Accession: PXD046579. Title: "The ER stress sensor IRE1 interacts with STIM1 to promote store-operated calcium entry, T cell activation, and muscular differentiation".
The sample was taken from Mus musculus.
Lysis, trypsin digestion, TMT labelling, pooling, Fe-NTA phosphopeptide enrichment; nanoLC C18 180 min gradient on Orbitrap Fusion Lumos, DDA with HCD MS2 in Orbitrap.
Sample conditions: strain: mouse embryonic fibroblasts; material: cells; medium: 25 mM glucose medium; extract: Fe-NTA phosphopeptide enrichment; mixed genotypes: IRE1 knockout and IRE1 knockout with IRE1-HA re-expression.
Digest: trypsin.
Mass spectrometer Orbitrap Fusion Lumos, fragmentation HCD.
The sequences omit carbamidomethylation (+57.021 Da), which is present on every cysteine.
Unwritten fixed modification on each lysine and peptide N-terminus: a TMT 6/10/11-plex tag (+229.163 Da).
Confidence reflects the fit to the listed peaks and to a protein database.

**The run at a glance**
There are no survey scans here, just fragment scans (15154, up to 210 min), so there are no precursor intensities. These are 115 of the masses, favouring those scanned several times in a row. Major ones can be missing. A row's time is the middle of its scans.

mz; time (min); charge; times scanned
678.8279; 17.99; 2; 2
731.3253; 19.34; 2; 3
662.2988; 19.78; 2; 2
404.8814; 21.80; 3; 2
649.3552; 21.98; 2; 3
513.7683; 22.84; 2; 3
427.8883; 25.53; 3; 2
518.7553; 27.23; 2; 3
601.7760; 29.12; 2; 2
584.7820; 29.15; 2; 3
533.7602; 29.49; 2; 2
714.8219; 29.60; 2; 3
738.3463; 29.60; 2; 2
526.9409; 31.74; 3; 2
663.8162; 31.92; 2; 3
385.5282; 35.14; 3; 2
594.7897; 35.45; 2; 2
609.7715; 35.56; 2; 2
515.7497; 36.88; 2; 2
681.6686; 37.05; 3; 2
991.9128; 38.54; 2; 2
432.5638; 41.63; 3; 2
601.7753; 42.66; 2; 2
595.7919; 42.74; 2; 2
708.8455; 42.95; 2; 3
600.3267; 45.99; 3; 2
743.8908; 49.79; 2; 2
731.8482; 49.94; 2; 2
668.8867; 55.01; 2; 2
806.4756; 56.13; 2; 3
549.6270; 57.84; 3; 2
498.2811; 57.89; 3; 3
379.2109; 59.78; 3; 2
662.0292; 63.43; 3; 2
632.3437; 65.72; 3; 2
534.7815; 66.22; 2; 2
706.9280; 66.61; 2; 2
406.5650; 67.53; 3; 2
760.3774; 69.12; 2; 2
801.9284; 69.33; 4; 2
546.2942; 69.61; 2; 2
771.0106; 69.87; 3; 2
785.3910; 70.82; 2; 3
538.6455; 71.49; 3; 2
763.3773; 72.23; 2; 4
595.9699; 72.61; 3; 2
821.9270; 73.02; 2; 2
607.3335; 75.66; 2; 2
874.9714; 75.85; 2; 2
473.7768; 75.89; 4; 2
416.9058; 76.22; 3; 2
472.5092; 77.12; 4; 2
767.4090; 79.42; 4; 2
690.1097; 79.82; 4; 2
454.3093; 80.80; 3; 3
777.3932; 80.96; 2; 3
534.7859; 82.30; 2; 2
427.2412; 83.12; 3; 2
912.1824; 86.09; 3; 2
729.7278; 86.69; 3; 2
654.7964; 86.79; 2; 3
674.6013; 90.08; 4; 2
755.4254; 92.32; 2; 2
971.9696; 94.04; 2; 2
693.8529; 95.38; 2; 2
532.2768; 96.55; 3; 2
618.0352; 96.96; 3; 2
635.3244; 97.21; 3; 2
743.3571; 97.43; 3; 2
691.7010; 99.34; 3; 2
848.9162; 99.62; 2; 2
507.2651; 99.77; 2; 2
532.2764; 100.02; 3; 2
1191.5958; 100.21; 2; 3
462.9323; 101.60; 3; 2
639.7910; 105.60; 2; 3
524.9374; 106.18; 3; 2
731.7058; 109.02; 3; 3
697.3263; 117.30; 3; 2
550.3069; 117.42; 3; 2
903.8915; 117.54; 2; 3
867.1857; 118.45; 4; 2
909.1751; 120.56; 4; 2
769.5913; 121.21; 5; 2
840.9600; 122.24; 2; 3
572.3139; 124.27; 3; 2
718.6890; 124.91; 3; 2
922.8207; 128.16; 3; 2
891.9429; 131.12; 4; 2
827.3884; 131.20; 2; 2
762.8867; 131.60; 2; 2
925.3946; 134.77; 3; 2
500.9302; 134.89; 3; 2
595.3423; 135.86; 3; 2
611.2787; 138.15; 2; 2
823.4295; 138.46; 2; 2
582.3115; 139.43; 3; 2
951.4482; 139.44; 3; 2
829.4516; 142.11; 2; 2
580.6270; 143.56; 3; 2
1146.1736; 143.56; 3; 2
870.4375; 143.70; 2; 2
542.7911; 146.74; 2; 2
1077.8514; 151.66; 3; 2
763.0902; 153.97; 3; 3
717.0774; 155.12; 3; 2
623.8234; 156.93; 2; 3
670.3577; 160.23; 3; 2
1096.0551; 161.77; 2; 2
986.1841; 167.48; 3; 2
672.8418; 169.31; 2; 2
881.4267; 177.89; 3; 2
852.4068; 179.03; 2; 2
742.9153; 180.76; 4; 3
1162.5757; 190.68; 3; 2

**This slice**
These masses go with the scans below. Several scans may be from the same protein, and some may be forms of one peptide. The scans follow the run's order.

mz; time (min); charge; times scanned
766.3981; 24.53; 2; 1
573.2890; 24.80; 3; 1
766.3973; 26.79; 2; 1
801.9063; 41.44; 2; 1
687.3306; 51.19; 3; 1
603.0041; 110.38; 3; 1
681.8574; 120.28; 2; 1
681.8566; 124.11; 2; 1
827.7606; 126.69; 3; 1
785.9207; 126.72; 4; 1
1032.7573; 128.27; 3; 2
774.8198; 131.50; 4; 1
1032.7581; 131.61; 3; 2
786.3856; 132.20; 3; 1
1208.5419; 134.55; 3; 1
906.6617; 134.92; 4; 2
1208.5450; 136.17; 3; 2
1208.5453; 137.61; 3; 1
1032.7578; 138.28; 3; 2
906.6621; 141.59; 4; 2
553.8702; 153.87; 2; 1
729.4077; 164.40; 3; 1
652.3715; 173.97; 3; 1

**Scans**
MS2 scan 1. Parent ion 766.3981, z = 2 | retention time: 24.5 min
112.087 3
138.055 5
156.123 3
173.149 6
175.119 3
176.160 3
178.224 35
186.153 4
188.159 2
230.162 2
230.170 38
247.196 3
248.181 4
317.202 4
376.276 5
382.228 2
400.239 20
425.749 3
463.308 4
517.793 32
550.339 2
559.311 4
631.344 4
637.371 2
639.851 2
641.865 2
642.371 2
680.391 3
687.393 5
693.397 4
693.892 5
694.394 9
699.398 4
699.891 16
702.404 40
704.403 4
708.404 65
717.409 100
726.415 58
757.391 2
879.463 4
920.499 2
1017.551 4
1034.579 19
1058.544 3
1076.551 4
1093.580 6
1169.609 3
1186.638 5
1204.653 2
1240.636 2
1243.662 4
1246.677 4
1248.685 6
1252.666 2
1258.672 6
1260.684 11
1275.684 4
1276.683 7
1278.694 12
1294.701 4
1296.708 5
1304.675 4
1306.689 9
Fragment annotation:
y1 +K: 376.276
y2 +S: 463.308
y3 +S: 550.339
y4 +S: 637.371
y5 +G: 694.394
y6++ +R: 425.749
y8 +PS: 1034.579
y8++: 517.793
b1 +S: 317.202
y7-NH3: 920.499
y8-NH3: 1017.551
y9-H3PO4++: 559.311
b2-H3PO4: 400.239
b9-H3PO4: 1058.544
precursor-H3PO4++: 717.409
precursor-H2O++: 757.391
immonium R-NH3: 112.087
intact tag: 230.170
Peptide: ST[+79.9663]PSRGSSSK (confident, 99%)

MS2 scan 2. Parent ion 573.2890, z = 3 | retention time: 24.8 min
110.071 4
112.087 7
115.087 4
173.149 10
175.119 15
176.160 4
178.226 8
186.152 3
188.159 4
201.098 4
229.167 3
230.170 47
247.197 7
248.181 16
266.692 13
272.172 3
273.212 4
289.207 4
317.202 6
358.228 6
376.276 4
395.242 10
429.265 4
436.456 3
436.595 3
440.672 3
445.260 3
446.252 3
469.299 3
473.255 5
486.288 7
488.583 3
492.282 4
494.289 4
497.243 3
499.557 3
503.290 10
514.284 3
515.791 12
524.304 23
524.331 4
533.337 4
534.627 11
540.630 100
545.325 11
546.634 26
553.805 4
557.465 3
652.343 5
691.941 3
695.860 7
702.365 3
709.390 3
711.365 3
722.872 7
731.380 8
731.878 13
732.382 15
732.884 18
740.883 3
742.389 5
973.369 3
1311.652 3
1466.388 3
Fragment annotation:
y1 +R: 175.119
y2++ +K: 266.692
y4++ +QE: 395.242
y7++ +TSE: 553.805
b1 +S: 317.202
b2 +Q: 445.260
y9-H3PO4++: 652.343
b3-H3PO4: 514.284
b5-H3PO4: 702.365
a1: 289.207
precursor-H3PO4+++: 540.630
immonium R-NH3: 112.087
intact tag: 230.170
Peptide: SQS[+79.9663]TSEQEKR (fairly confident, 90%)

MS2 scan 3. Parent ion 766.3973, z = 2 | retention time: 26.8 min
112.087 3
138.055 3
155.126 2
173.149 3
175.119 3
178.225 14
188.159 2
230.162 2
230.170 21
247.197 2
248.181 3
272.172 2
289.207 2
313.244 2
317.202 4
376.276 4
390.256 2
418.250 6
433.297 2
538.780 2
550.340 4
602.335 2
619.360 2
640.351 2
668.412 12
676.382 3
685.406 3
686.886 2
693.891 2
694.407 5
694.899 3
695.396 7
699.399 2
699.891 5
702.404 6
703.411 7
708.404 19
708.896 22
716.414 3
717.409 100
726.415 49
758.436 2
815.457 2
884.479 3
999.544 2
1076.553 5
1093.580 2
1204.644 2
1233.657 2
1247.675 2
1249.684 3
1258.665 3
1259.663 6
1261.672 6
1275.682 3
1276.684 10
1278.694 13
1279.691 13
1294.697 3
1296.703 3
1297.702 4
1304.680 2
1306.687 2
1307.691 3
Same precursor as scan 1, but 2 min later. A modification may sit on another residue here, which would move the fragments between the two sites. Recurring here: that scan's b1, y1 and y3.
Fragment annotation:
y1 +K: 376.276
y3 +SS: 550.340
b1 +S: 317.202
b2 +T: 418.250
b4 +PS: 602.335
b5 +R: 758.436
b6 +G: 815.457
y4-H3PO4: 619.360
y5-H3PO4: 676.382
b7-H3PO4: 884.479
a1: 289.207
a2: 390.256
precursor-H3PO4++: 717.409
immonium R-NH3: 112.087
intact tag: 230.170
Peptide: STPSRGS[+79.9663]SSK (confident, 98%)

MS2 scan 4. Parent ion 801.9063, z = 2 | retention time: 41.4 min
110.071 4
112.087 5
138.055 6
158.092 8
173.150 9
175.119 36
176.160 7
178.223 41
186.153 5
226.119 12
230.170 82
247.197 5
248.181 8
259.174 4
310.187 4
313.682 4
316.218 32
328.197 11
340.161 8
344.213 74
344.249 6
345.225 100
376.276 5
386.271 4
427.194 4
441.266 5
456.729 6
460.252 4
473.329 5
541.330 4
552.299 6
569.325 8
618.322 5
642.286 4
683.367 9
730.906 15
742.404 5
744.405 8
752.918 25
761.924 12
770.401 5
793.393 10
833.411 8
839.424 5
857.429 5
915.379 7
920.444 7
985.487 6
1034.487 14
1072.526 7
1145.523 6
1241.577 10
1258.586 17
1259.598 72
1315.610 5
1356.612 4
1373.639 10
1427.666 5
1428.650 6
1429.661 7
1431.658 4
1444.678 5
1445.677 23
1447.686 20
Fragment annotation:
y1 +R: 175.119
y3 +GL: 345.225
y4 +D: 460.252
y6 +SA: 618.322
y8 +SQ: 833.411
y9 +S: 920.444
y10 +N: 1034.487
y12 +PQ: 1259.598
b1 +N: 344.213
b2 +P: 441.266
b3 +Q: 569.325
b4 +N: 683.367
b5 +S: 770.401
b6 +S: 857.429
b7 +Q: 985.487
b8 +S: 1072.526
b10 +AD: 1258.586
b11 +G: 1315.610
y1-NH3: 158.092
y3-NH3: 328.197
y11-NH3: 1145.523
b3-NH3: 552.299
b6-H2O: 839.424
a1: 316.218
a3: 541.330
a5: 742.404
precursor-NH3++: 793.393
int PQ: 226.119
int PQN: 340.161
int PQNS: 427.194
int PQNSSQ: 642.286
immonium R-NH3: 112.087
intact tag: 230.170
Peptide: NPQNSSQSADGLR (confident, 99%)

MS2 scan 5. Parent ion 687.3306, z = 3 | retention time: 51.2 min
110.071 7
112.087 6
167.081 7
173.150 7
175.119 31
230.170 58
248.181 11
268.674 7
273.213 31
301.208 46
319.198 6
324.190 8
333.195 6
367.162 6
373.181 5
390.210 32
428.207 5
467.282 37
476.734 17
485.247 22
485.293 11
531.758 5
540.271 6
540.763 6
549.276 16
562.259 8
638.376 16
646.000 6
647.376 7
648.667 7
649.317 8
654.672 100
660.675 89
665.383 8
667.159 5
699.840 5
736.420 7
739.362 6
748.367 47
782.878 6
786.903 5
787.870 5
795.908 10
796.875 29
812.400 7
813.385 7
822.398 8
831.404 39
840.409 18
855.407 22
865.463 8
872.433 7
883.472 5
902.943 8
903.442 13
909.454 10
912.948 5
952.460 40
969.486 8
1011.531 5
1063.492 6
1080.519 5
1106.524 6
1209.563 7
Fragment annotation:
y1 +R: 175.119
y3 +NT: 390.210
y5 +GD: 562.259
y8 +PGR: 872.433
y9 +P: 969.486
y9++: 485.247
y10++ +Q: 549.276
y12++ +AE: 649.317
y13++ +T: 699.840
y14++ +P: 748.367
b1 +A: 301.208
y3-NH3: 373.181
y8-NH3: 855.407
y8-NH3++: 428.207
y9-NH3: 952.460
y9-NH3++: 476.734
y10-NH3: 1080.519
y10-H2O++: 540.271
y10-NH3++: 540.763
y11-NH3: 1209.563
y14-H2O++: 739.362
y15-H3PO4++: 782.878
y16-H3PO4++: 831.404
b3-H3PO4: 467.282
b5-H3PO4: 665.383
b6-H3PO4: 736.420
b7-H3PO4: 865.463
b14-H3PO4++: 786.903
a1: 273.213
precursor-H3PO4+++: 654.672
immonium R-NH3: 112.087
intact tag: 230.170
Peptide: APS[+79.9663]PTAEQPPGRGDNTR (fairly confident, 95%)

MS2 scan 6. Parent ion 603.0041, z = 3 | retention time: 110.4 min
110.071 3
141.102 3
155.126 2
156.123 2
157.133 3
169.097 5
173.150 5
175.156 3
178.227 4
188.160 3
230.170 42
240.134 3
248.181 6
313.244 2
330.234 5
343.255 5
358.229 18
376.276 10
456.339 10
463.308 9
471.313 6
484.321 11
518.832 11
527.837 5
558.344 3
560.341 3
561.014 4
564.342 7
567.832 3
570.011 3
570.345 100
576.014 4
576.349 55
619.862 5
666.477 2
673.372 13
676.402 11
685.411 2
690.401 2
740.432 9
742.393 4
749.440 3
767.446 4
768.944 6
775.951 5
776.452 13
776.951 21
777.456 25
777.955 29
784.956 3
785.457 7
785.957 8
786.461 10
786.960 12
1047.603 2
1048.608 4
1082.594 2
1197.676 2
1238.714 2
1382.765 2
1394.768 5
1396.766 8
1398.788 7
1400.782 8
Fragment annotation:
y1 +K: 376.276
y2 +S: 463.308
y4++ +FK: 484.321
b1 +Q: 358.229
b2 +L: 471.313
b3 +S: 558.344
b4 +D: 673.372
y5-H3PO4++: 518.832
y6-H3PO4++: 576.349
y7-H3PO4: 1238.714
y7-H3PO4++: 619.862
y8-H3PO4++: 676.402
b5-H3PO4: 742.393
a1: 330.234
precursor-H3PO4+++: 570.345
intact tag: 230.170
Peptide: QLSDS[+79.9663]FKSK (confident, 99%)

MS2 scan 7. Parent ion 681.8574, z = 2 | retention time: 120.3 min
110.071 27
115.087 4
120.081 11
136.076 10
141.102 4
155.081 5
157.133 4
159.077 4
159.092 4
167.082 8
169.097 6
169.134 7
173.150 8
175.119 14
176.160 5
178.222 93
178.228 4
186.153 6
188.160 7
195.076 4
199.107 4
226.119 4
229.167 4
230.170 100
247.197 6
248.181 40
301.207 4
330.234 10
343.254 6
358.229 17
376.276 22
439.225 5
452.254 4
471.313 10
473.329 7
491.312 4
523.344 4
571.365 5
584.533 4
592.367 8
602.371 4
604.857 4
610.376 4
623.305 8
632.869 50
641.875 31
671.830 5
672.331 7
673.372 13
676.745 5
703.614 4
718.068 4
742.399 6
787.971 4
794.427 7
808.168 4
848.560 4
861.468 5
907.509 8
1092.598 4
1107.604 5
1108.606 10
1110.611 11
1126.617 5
Relative to scan 6, this peptide measures about 444.29 Da lighter. Shared peaks include that scan's b1, b2, b4 and y1.
Fragment annotation:
y1 +K: 376.276
y2 +F: 523.344
b1 +Q: 358.229
b2 +L: 471.313
b4 +SD: 673.372
y3-H3PO4: 592.367
y3-H2O: 672.331
y5-H3PO4: 794.427
y6-H3PO4: 907.509
b5-H3PO4: 742.399
a1: 330.234
precursor-H3PO4++: 632.869
immonium F: 120.081
intact tag: 230.170
Peptide: QLSDS[+79.9663]FK (fairly confident, 95%); else QLS[+79.9663]DSFK (doubtful, 5%)

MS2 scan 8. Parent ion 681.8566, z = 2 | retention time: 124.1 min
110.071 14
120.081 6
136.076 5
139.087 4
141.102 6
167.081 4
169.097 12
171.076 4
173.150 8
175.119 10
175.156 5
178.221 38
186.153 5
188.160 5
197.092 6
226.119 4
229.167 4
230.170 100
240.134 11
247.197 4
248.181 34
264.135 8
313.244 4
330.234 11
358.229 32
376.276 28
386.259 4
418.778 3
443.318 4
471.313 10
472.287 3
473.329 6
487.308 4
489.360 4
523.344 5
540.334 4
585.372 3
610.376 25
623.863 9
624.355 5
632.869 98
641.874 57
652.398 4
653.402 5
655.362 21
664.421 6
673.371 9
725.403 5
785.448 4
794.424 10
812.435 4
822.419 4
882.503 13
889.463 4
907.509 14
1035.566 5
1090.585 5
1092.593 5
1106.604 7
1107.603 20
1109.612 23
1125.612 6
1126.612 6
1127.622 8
Same precursor as scan 7, but 4 min later. A modification may sit on another residue here, which would move the fragments between the two sites. Recurring here: that scan's b1, b2, y1 and y2.
Fragment annotation:
y1 +K: 376.276
y2 +F: 523.344
y3 +S: 610.376
y4 +D: 725.403
b1 +Q: 358.229
b2 +L: 471.313
y5-H3PO4: 794.424
y6-H3PO4: 907.509
b3-H3PO4: 540.334
b4-H3PO4: 655.362
b6-H3PO4: 889.463
a1: 330.234
a2: 443.318
precursor-H3PO4++: 632.869
immonium F: 120.081
intact tag: 230.170
Peptide: QLS[+79.9663]DSFK (confident, 99%)

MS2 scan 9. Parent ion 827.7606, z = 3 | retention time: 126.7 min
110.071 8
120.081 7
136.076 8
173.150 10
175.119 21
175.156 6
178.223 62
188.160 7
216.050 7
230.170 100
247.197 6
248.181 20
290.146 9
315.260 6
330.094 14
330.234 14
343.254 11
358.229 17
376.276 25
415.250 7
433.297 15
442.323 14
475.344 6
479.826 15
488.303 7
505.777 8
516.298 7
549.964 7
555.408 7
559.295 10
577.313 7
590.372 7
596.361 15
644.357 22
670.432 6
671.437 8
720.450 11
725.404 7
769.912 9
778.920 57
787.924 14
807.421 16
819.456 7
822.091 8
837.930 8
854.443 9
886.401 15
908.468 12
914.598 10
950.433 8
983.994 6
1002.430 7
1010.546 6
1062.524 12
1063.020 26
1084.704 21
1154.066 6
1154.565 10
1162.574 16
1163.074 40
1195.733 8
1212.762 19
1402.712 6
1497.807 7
Fragment annotation:
y1 +K: 376.276
y2 +G: 433.297
y3 +Y: 596.361
y4 +E: 725.404
y5 +E: 854.443
y6 +R: 1010.546
y6++: 505.777
y12++: 837.930
y16++: 1062.524
b1 +Q: 358.229
b2 +G: 415.250
b3 +T: 516.298
b4 +Q: 644.357
b5 +Y: 807.421
b6 +T: 908.468
a1: 330.234
a3: 488.303
precursor-NH3+++: 822.091
immonium F: 120.081
immonium Y: 136.076
intact tag: 230.170
y16++ 13C: 1063.020
Peptide: QGTQYTFSSIEREEYGK (confident, 99%)

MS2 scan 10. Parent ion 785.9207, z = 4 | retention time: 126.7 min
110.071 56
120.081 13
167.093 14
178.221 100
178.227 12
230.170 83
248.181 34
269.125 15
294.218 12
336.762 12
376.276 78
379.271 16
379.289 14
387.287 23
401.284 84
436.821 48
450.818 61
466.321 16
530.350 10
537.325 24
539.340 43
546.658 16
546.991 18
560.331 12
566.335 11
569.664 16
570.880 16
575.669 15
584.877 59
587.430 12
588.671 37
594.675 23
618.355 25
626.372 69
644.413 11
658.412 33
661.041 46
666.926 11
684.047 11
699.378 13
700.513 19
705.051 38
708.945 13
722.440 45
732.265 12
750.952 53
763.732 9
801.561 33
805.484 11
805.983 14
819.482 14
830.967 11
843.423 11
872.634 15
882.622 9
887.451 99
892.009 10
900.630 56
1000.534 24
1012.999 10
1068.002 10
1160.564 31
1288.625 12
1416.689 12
Fragment annotation:
y1 +K: 376.276
y2 +Y: 539.340
y3 +S: 626.372
y5 +TC: 887.451
y6 +I: 1000.534
y7 +C: 1160.564
y8 +Q: 1288.625
y10 +GA: 1416.689
b1 +K: 587.430
b1++: 294.218
b2 +I: 700.513
b3 +T: 801.561
b3++: 401.284
b4 +V: 900.630
b4++: 450.818
b7++ +PGN: 584.877
b8++ +F: 658.412
b9++ +Q: 722.440
b10++ +G: 750.952
b11++ +H: 819.482
b11+++: 546.658
b12+++ +S: 575.669
b13+++ +G: 594.675
b14+++ +A: 618.355
b15+++ +Q: 661.041
b4-H2O: 882.622
a4: 872.634
int PGN: 269.125
immonium H: 110.071
immonium F: 120.081
intact tag: 230.170
b11+++ 13C: 546.991
Peptide: KITVPGNFQGHSGAQCITCSYK (confident, 99%)

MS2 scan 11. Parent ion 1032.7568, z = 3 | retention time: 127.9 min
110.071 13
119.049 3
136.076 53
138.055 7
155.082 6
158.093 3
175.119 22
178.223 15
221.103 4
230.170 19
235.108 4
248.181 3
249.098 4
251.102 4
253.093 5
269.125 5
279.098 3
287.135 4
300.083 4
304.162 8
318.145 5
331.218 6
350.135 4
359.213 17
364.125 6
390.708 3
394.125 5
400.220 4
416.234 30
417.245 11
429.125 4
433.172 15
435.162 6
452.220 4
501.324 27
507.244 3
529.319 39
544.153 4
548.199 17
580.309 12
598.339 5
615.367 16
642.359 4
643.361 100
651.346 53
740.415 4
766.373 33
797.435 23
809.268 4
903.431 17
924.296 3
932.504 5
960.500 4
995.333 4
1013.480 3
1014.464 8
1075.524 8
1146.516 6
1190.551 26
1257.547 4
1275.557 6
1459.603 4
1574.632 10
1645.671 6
Fragment annotation:
y1 +R: 175.119
y2 +E: 304.162
y3 +L: 417.245
y4 +Y: 580.309
y5 +A: 651.346
y6 +D: 766.373
y7 +H: 903.431
y7++: 452.220
y9 +DQ: 1146.516
y10 +E: 1275.557
b1 +E: 359.213
b2 +G: 416.234
b3 +I: 529.319
b4 +N: 643.361
b5 +P: 740.415
b6 +G: 797.435
b7 +Y: 960.500
b8 +D: 1075.524
b9 +D: 1190.551
y1-NH3: 158.093
y2-NH3: 287.135
y3-NH3: 400.220
y8-H2O: 1013.480
y8-NH3: 1014.464
y8-H2O++: 507.244
y10-H2O: 1257.547
y12-H3PO4: 1459.603
y13-H3PO4: 1574.632
y14-H3PO4: 1645.671
a1: 331.218
a3: 501.324
a4: 615.367
a7: 932.504
int PG: 155.082
int YA: 235.108
int YD-CO: 251.102
int HD: 253.093
int NPG: 269.125
int YD: 279.098
int PGY: 318.145
int DYA: 350.135
int YDD: 394.125
int PGYD: 433.172
int PGYDD: 548.199
immonium H: 110.071
immonium Y: 136.076
intact tag: 230.170
Peptide: EGINPGYDDYADS[+79.9663]DEDQHDAYLER (confident, 99%)

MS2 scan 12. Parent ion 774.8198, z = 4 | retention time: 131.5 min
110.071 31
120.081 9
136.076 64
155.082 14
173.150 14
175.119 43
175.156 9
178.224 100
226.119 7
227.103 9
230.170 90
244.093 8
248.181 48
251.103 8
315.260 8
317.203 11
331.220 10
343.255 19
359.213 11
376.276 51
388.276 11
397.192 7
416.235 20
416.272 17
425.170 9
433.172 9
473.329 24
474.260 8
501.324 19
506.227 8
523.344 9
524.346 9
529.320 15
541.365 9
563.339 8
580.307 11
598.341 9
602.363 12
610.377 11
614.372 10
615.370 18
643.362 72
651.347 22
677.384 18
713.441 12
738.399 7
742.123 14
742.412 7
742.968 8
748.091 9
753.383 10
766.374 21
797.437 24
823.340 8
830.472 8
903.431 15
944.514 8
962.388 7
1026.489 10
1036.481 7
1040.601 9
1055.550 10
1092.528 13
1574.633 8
Same neutral mass as scan 11, in a different charge state, but 4 min later. Recurring here: that scan's b3, b4, b6, y1, y4, y5, y6 and y7.
Fragment annotation:
y1 +R: 175.119
y4 +YLE: 580.307
y5 +A: 651.347
y6 +D: 766.374
y7 +H: 903.431
b1 +E: 359.213
b2 +G: 416.235
b3 +I: 529.320
b4 +N: 643.362
b6 +PG: 797.437
y13-H3PO4: 1574.633
y14-H3PO4++: 823.340
y16-H3PO4++: 962.388
a1: 331.220
a3: 501.324
a4: 615.370
int PGYD: 433.172
immonium H: 110.071
immonium Y: 136.076
intact tag: 230.170
Peptide: EGINPGYDDYADS[+79.9663]DEDQHDAYLER (fairly confident, 95%)

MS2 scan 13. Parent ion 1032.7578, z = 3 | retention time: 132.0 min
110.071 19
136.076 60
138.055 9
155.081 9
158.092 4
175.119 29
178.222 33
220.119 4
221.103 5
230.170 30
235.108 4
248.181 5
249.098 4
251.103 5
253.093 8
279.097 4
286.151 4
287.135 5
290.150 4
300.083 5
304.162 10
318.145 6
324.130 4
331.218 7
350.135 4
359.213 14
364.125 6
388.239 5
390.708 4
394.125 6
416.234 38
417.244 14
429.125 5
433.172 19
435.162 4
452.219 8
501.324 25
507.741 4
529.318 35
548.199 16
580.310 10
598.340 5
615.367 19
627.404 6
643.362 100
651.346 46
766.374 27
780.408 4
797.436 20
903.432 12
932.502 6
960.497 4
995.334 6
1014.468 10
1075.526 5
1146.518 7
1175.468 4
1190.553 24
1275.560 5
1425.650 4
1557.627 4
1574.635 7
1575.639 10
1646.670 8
Same neutral mass as scan 12, at another charge and at about the same time. Shared peaks include scan 12's b3, b4, b6, y1, y4, y5, y6 and y7.
Fragment annotation:
y1 +R: 175.119
y2 +E: 304.162
y3 +L: 417.244
y4 +Y: 580.310
y5 +A: 651.346
y6 +D: 766.374
y7 +H: 903.432
y7++: 452.219
y9 +DQ: 1146.518
y10 +E: 1275.560
b1 +E: 359.213
b2 +G: 416.234
b3 +I: 529.318
b4 +N: 643.362
b6 +PG: 797.436
b7 +Y: 960.497
b8 +D: 1075.526
b9 +D: 1190.553
y1-NH3: 158.092
y2-H2O: 286.151
y2-NH3: 287.135
y8-NH3: 1014.468
y8-NH3++: 507.741
y13-H3PO4: 1574.635
b6-NH3: 780.408
a1: 331.218
a2: 388.239
a3: 501.324
a4: 615.367
a7: 932.502
int PG: 155.081
int YA: 235.108
int YD-CO: 251.103
int HD: 253.093
int YD: 279.097
int PGY: 318.145
int HDA: 324.130
int DYA: 350.135
int YDD: 394.125
int PGYD: 433.172
int PGYDD: 548.199
immonium H: 110.071
immonium Y: 136.076
intact tag: 230.170
y13-H3PO4 13C: 1575.639
Peptide: EGINPGYDDYADS[+79.9663]DEDQHDAYLER (fairly confident, 85%); else EGINPGYDDY[+79.9663]ADSDEDQHDAYLER (doubtful, 10%)

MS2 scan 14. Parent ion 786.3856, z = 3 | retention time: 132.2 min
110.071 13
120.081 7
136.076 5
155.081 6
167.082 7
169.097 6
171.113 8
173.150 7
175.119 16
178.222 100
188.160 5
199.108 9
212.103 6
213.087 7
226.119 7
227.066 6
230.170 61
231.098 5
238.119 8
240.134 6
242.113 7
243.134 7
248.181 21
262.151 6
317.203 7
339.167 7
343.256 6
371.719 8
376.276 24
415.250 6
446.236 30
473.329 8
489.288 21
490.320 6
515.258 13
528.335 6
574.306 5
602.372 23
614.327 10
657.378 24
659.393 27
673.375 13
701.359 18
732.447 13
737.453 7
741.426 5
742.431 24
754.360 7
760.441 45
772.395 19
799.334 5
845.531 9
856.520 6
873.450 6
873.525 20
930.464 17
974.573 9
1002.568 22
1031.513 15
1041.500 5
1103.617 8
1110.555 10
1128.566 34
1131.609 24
Fragment annotation:
y1 +R: 175.119
y2 +S: 262.151
y4 +PS: 446.236
y7 +SVS[+79.9663]: 799.334
b3 +TGT: 489.288
b4 +L: 602.372
b5 +G: 659.393
b6 +T: 760.441
b7 +L: 873.525
b8 +E: 1002.568
b9 +E: 1131.609
y5-H3PO4: 515.258
y6-H3PO4: 614.327
y7-H3PO4: 701.359
y8-H3PO4: 772.395
y9-H3PO4: 873.450
y10-H3PO4: 930.464
y11-H3PO4: 1031.513
y12-H3PO4: 1128.566
b6-H2O: 742.431
a6: 732.447
a7: 845.531
a8: 974.573
a9: 1103.617
int LG: 171.113
int PT: 199.108
int LE: 243.134
intact tag: 230.170
Peptide: TGTLGTLEEPTGTASVS[+79.9663]PSSR (confident, 98%)

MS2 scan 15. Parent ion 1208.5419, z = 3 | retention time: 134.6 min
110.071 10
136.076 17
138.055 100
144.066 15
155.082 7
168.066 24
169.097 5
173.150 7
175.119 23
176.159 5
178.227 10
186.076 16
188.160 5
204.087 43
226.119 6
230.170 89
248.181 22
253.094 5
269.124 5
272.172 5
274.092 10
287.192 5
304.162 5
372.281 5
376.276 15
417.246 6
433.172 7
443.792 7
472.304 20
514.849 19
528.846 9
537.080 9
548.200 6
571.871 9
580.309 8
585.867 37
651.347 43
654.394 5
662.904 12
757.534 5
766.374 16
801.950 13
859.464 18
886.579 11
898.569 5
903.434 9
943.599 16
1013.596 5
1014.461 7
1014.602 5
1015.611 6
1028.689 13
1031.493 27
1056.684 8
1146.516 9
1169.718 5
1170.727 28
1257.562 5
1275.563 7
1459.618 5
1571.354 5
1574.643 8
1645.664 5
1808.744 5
Against scan 13, this peptide measures about 527.35 Da heavier. Recurring here: that scan's y2, y3, y4, y5, y6, y7, y9 and y10. Shifted by that mass: that scan's b1 to 886.579 (b4 here), b2 to 943.599 (b5 here), b3 to 1056.684 (b6 here), b4 to 1170.727 (b7 here).
Fragment annotation:
y1 +R: 175.119
y2 +E: 304.162
y3 +L: 417.246
y4 +Y: 580.309
y5 +A: 651.347
y6 +D: 766.374
y7 +H: 903.434
y8 +Q: 1031.493
y9 +D: 1146.516
y10 +E: 1275.563
b1 +G: 287.192
b3 +LK: 757.534
b4 +E: 886.579
b4++: 443.792
b5 +G: 943.599
b5++: 472.304
b6 +I: 1056.684
b6++: 528.846
b7 +N: 1170.727
b7++: 585.867
b9++ +PG: 662.904
b11++ +YD: 801.950
b12++ +D: 859.464
y8-NH3: 1014.461
y10-H2O: 1257.562
y12-H3PO4: 1459.618
y13-H3PO4: 1574.643
y14-H3PO4: 1645.664
y15-H3PO4: 1808.744
b9-NH3++: 654.394
a2: 372.281
a6: 1028.689
int PG: 155.082
int HD: 253.094
int NPG: 269.124
int PGYD: 433.172
int PGYDD: 548.200
immonium H: 110.071
immonium Y: 136.076
intact tag: 230.170
Peptide: GLKEGINPGYDDYADS[+79.9663]DEDQHDAYLER (confident, 99%)

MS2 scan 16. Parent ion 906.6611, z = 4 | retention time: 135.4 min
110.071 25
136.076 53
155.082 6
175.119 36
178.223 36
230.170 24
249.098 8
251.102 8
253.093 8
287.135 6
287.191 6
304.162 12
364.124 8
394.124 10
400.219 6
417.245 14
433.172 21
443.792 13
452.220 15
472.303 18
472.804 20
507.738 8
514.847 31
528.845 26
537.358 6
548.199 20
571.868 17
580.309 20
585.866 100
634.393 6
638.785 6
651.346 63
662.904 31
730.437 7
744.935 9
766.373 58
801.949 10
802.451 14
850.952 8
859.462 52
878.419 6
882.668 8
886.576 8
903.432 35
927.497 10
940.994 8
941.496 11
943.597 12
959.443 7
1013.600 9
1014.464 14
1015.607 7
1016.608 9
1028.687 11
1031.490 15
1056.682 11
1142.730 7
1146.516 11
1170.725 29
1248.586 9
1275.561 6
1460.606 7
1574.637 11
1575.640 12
The same neutral mass as scan 15, at another charge. Shared peaks include that scan's y3, y4, y5, y6, y7, y8, y9 and y10.
Fragment annotation:
y1 +R: 175.119
y2 +E: 304.162
y3 +L: 417.245
y4 +Y: 580.309
y5 +A: 651.346
y6 +D: 766.373
y7 +H: 903.432
y7++: 452.220
y8 +Q: 1031.490
y9 +D: 1146.516
y10 +E: 1275.561
b1 +G: 287.191
b4 +LKE: 886.576
b4++: 443.792
b5 +G: 943.597
b5++: 472.303
b6 +I: 1056.682
b6++: 528.845
b7 +N: 1170.725
b7++: 585.866
b8++ +P: 634.393
b9++ +G: 662.904
b11++ +YD: 801.949
b12++ +D: 859.462
b13++ +Y: 940.994
y2-NH3: 287.135
y3-NH3: 400.219
y8-NH3: 1014.464
y8-NH3++: 507.738
y13-H3PO4: 1574.637
b12-NH3++: 850.952
a6: 1028.687
a7: 1142.730
int PG: 155.082
int HD: 253.093
int YDD: 394.124
int PGYD: 433.172
int PGYDD: 548.199
immonium H: 110.071
immonium Y: 136.076
intact tag: 230.170
b5++ 13C: 472.804
b11++ 13C: 802.451
b13++ 13C: 941.496
y13-H3PO4 13C: 1575.640
Peptide: GLKEGINPGYDDYADS[+79.9663]DEDQHDAYLER (fairly confident, 95%)

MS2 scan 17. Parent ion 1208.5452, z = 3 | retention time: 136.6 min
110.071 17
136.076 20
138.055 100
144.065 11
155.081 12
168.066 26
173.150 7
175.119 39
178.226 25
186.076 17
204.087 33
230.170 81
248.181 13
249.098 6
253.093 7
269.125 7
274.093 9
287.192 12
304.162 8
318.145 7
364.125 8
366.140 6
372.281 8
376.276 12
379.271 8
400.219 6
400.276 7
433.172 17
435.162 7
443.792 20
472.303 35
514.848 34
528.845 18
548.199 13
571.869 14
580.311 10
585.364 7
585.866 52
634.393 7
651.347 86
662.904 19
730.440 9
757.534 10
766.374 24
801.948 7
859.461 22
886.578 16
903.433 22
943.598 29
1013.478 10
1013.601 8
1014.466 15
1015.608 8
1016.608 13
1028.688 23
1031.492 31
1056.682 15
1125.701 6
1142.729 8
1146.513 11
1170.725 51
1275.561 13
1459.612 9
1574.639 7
The same neutral mass as scan 16, in a different charge state. The peaks in common include that scan's y2, y4, y5, y6, y7, y8, y9 and y10.
Fragment annotation:
y1 +R: 175.119
y2 +E: 304.162
y4 +YL: 580.311
y5 +A: 651.347
y6 +D: 766.374
y7 +H: 903.433
y8 +Q: 1031.492
y9 +D: 1146.513
y10 +E: 1275.561
b1 +G: 287.192
b2 +L: 400.276
b3 +K: 757.534
b3++: 379.271
b4 +E: 886.578
b4++: 443.792
b5 +G: 943.598
b5++: 472.303
b6 +I: 1056.682
b6++: 528.845
b7 +N: 1170.725
b7++: 585.866
b8++ +P: 634.393
b9++ +G: 662.904
b11++ +YD: 801.948
b12++ +D: 859.461
y3-NH3: 400.219
y8-H2O: 1013.478
y8-NH3: 1014.466
y12-H3PO4: 1459.612
y13-H3PO4: 1574.639
a2: 372.281
a6: 1028.688
a7: 1142.729
int PG: 155.081
int HD: 253.093
int NPG: 269.125
int PGY: 318.145
int PGYD: 433.172
int PGYDD: 548.199
immonium H: 110.071
immonium Y: 136.076
intact tag: 230.170
Peptide: GLKEGINPGYDDYADS[+79.9663]DEDQHDAYLER (confident, 98%)

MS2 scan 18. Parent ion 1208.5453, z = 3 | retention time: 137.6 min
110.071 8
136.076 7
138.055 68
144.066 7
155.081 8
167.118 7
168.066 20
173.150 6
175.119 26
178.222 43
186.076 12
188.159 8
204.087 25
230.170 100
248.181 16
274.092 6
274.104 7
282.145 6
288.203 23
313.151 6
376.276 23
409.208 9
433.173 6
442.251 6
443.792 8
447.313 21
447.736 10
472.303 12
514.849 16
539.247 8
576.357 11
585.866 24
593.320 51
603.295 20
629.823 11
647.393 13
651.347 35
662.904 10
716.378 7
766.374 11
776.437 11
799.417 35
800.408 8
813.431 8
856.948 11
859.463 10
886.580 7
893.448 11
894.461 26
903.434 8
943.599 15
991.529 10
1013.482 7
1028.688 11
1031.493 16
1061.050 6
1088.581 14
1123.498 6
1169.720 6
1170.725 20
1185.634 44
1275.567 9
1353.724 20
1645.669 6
Same precursor as scan 17. The peaks in common include that scan's b9++, b12++, y1, y5, y6, y7, y8 and y10.
Fragment annotation:
y1 +R: 175.119
y5: 651.347
y6 +D: 766.374
y7 +H: 903.434
y8 +Q: 1031.493
y10 +ED: 1275.567
b4: 886.580
b4++: 443.792
b5 +G: 943.599
b5++: 472.303
b7 +IN: 1170.725
b7++: 585.866
b9++ +PG: 662.904
b12++ +YDD: 859.463
y4-NH3++: 282.145
y8-H2O: 1013.482
y14-H3PO4: 1645.669
int PGYD: 433.173
immonium H: 110.071
immonium Y: 136.076
intact tag: 230.170
Peptide: GLKEGINPGYDDYADS[+79.9663]DEDQHDAYLER (tentative, 55%); else GLKEGINPGYDDY[+79.9663]ADSDEDQHDAYLER (doubtful, 35%)

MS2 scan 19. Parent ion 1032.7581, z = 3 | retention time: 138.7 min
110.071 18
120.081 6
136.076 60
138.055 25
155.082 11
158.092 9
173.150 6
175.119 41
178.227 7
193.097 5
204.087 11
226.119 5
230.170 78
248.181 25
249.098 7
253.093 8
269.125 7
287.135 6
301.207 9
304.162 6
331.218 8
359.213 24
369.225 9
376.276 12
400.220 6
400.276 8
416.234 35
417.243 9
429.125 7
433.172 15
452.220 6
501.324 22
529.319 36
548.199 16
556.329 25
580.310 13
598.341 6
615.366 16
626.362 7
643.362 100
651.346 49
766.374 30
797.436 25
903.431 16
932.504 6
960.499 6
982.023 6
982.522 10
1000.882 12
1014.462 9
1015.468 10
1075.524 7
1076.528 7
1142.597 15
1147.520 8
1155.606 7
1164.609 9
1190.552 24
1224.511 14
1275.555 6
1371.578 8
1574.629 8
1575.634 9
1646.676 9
The same precursor as scan 13, but 7 min later. The peaks in common include scan 13's y2, y3, y4, y5, y6, y7, y7++ and y10.
Fragment annotation:
y1 +R: 175.119
y2 +E: 304.162
y3 +L: 417.243
y4 +Y: 580.310
y5 +A: 651.346
y6 +D: 766.374
y7 +H: 903.431
y7++: 452.220
y10 +EDQ: 1275.555
b1 +E: 359.213
b2 +G: 416.234
b3 +I: 529.319
b4 +N: 643.362
b6 +PG: 797.436
b7 +Y: 960.499
b8 +D: 1075.524
b9 +D: 1190.552
y1-NH3: 158.092
y2-NH3: 287.135
y3-NH3: 400.220
y8-NH3: 1014.462
y13-H3PO4: 1574.629
a1: 331.218
a3: 501.324
a4: 615.366
a7: 932.504
int PG: 155.082
int HD: 253.093
int NPG: 269.125
int PGYD: 433.172
int PGYDD: 548.199
immonium H: 110.071
immonium Y: 136.076
intact tag: 230.170
y8-NH3 13C: 1015.468
b8 13C: 1076.528
y13-H3PO4 13C: 1575.634
Peptide: EGINPGYDDYADS[+79.9663]DEDQHDAYLER (leaning, 70%); else EGINPGYDDY[+79.9663]ADSDEDQHDAYLER (doubtful, 30%)

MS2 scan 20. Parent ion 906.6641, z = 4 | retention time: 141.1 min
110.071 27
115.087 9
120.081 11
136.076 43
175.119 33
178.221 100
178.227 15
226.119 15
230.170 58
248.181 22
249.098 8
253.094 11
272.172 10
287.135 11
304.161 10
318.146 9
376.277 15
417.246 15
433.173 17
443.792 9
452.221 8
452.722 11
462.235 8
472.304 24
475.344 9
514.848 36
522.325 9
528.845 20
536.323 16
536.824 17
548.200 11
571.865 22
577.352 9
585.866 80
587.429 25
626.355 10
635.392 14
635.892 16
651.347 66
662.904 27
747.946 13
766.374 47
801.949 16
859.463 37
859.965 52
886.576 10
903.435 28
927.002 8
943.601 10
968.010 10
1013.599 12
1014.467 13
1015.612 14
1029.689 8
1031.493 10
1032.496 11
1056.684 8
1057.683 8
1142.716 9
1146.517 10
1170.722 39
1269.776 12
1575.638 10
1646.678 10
The same precursor as scan 16, but 6 min later. Recurring here: scan 16's y2, y3, y5, y6, y7, y7++, y8 and y9.
Fragment annotation:
y1 +R: 175.119
y2 +E: 304.161
y3 +L: 417.246
y5 +AY: 651.347
y6 +D: 766.374
y7 +H: 903.435
y7++: 452.221
y8 +Q: 1031.493
y9 +D: 1146.517
b4: 886.576
b4++: 443.792
b5 +G: 943.601
b5++: 472.304
b6 +I: 1056.684
b6++: 528.845
b7 +N: 1170.722
b7++: 585.866
b9++ +PG: 662.904
b11++ +YD: 801.949
b12++ +D: 859.463
y2-NH3: 287.135
y8-NH3: 1014.467
b7-NH3++: 577.352
int HD: 253.094
int PGY: 318.146
int PGYD: 433.173
int PGYDD: 548.200
immonium H: 110.071
immonium Y: 136.076
intact tag: 230.170
b12++ 13C: 859.965
y8 13C: 1032.496
b6 13C: 1057.683
Peptide: GLKEGINPGYDDYADS[+79.9663]DEDQHDAYLER (tentative, 55%); else GLKEGINPGYDDY[+79.9663]ADSDEDQHDAYLER (tentative, 40%)

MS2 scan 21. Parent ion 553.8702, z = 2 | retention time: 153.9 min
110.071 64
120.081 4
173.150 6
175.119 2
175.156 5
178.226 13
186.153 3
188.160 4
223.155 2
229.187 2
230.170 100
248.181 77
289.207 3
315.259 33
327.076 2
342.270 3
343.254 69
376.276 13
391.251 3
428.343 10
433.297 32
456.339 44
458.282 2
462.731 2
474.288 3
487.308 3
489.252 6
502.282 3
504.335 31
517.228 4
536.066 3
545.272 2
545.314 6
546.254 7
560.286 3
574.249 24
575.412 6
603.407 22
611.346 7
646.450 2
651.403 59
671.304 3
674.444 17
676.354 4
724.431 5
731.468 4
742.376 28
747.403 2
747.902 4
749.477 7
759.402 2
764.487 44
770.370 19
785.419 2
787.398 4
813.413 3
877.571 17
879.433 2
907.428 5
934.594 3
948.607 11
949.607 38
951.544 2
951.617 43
Fragment annotation: no assignments
Peptide: not identified

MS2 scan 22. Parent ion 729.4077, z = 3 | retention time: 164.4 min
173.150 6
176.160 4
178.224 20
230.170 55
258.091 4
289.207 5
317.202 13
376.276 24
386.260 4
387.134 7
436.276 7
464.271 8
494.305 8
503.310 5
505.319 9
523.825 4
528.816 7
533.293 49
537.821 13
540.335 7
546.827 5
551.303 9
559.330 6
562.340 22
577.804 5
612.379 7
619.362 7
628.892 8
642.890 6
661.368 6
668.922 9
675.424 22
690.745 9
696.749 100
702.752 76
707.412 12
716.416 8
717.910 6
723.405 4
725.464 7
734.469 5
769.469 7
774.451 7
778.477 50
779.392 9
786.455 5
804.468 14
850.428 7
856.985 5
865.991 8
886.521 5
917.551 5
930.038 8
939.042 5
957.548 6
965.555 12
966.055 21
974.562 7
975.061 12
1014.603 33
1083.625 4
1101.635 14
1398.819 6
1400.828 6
Fragment annotation:
y1 +K: 376.276
y2 +E: 505.319
y3 +G: 562.340
y4 +L: 675.424
y5 +E: 804.468
y6 +L: 917.551
y7 +P: 1014.603
y8 +S: 1101.635
y10++ +PK: 778.477
b1 +S: 317.202
b2 +F: 464.271
y5-H2O: 786.455
y8-H2O: 1083.625
y10-H2O++: 769.469
y12-H3PO4++: 886.521
b3-H3PO4: 533.293
b5-H3PO4++: 494.305
b6-H3PO4++: 537.821
b6-H2O++: 577.804
b8-H3PO4++: 642.890
b9-H3PO4++: 707.412
b12-H3PO4++: 856.985
a1: 289.207
a2: 436.276
precursor-H3PO4+++: 696.749
precursor-H2O+++: 723.405
intact tag: 230.170
Peptide: SFS[+79.9663]PKSPLELGEK (fairly confident, 90%); else SFSPKS[+79.9663]PLELGEK (doubtful, 10%)

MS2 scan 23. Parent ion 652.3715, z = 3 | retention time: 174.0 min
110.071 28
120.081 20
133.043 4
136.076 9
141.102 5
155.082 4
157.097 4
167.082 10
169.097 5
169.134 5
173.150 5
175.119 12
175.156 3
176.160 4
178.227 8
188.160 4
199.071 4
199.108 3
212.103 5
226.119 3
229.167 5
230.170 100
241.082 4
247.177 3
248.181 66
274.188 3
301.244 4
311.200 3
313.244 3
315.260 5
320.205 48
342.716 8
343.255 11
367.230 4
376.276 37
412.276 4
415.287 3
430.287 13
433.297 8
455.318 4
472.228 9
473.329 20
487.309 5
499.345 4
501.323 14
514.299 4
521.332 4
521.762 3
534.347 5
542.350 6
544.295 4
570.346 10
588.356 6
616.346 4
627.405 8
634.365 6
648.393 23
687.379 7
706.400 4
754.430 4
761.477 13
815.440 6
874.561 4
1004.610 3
Fragment annotation:
y1 +R: 175.119
y2 +V: 274.188
y5 +DIN: 616.346
y6 +A: 687.379
y7 +Q: 815.440
b3 +SAL: 501.323
b4 +F: 648.393
b5 +L: 761.477
b6 +L: 874.561
a3: 473.329
immonium H: 110.071
immonium F: 120.081
intact tag: 230.170
Peptide: SALFLLEHQADINVR (fairly confident, 90%); else SLAFLLEHQADINVR (doubtful, 10%)

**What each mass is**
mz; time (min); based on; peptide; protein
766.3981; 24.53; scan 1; ST[+79.9663]PSRGSSSK; Ssrp1
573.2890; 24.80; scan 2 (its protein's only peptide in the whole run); SQS[+79.9663]TSEQEKR; Bcr (rests on one peptide)
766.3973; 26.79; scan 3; STPSRGS[+79.9663]SSK; Ssrp1
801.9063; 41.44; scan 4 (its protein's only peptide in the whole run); NPQNSSQSADGLR; U2af1 (rests on one peptide)
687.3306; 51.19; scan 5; APS[+79.9663]PTAEQPPGRGDNTR; Nab2
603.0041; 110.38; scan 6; QLSDS[+79.9663]FKSK; Ssrp1
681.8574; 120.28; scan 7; QLSDS[+79.9663]FK (site uncertain); Ssrp1
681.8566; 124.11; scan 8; QLS[+79.9663]DSFK; Ssrp1
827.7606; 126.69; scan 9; QGTQYTFSSIEREEYGK; Ssrp1
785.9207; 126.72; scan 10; KITVPGNFQGHSGAQCITCSYK; Ssrp1
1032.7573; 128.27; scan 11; EGINPGYDDYADS[+79.9663]DEDQHDAYLER; Ssrp1
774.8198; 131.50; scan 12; EGINPGYDDYADS[+79.9663]DEDQHDAYLER; Ssrp1
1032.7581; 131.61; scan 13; EGINPGYDDYADS[+79.9663]DEDQHDAYLER (site uncertain); Ssrp1
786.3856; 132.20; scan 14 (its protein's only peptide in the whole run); TGTLGTLEEPTGTASVS[+79.9663]PSSR; Dennd2b (rests on one peptide)
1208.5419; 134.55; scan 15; GLKEGINPGYDDYADS[+79.9663]DEDQHDAYLER; Ssrp1
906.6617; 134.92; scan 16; GLKEGINPGYDDYADS[+79.9663]DEDQHDAYLER; Ssrp1
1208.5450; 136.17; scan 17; GLKEGINPGYDDYADS[+79.9663]DEDQHDAYLER; Ssrp1
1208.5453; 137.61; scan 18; GLKEGINPGYDDYADS[+79.9663]DEDQHDAYLER (site uncertain); Ssrp1
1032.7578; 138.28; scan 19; EGINPGYDDYADS[+79.9663]DEDQHDAYLER (site uncertain); Ssrp1
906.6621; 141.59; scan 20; GLKEGINPGYDDYADS[+79.9663]DEDQHDAYLER (site uncertain); Ssrp1
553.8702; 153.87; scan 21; unknown; -
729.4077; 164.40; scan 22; SFS[+79.9663]PKSPLELGEK (site uncertain); Nab2
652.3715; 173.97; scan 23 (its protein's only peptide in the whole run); SALFLLEHQADINVR; Ankfy1 (rests on one peptide)

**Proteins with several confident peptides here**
- Scans 1, 3, 6, 7, 8, 9, 10, 11, 12, 13, 15, 16, 17, 18, 19 and 20: 7 peptides of FACT complex subunit SSRP1 (Ssrp1, Q08943). These scans cover residues 325-346, 397-413, 429-455, 641-650 and 655-663 of its 708 residues.
- Scans 5 and 22: 2 peptides of NGFI-A-binding protein 2 (Nab2, Q61127). These scans cover residues 4-20 and 157-169 of its 525 residues.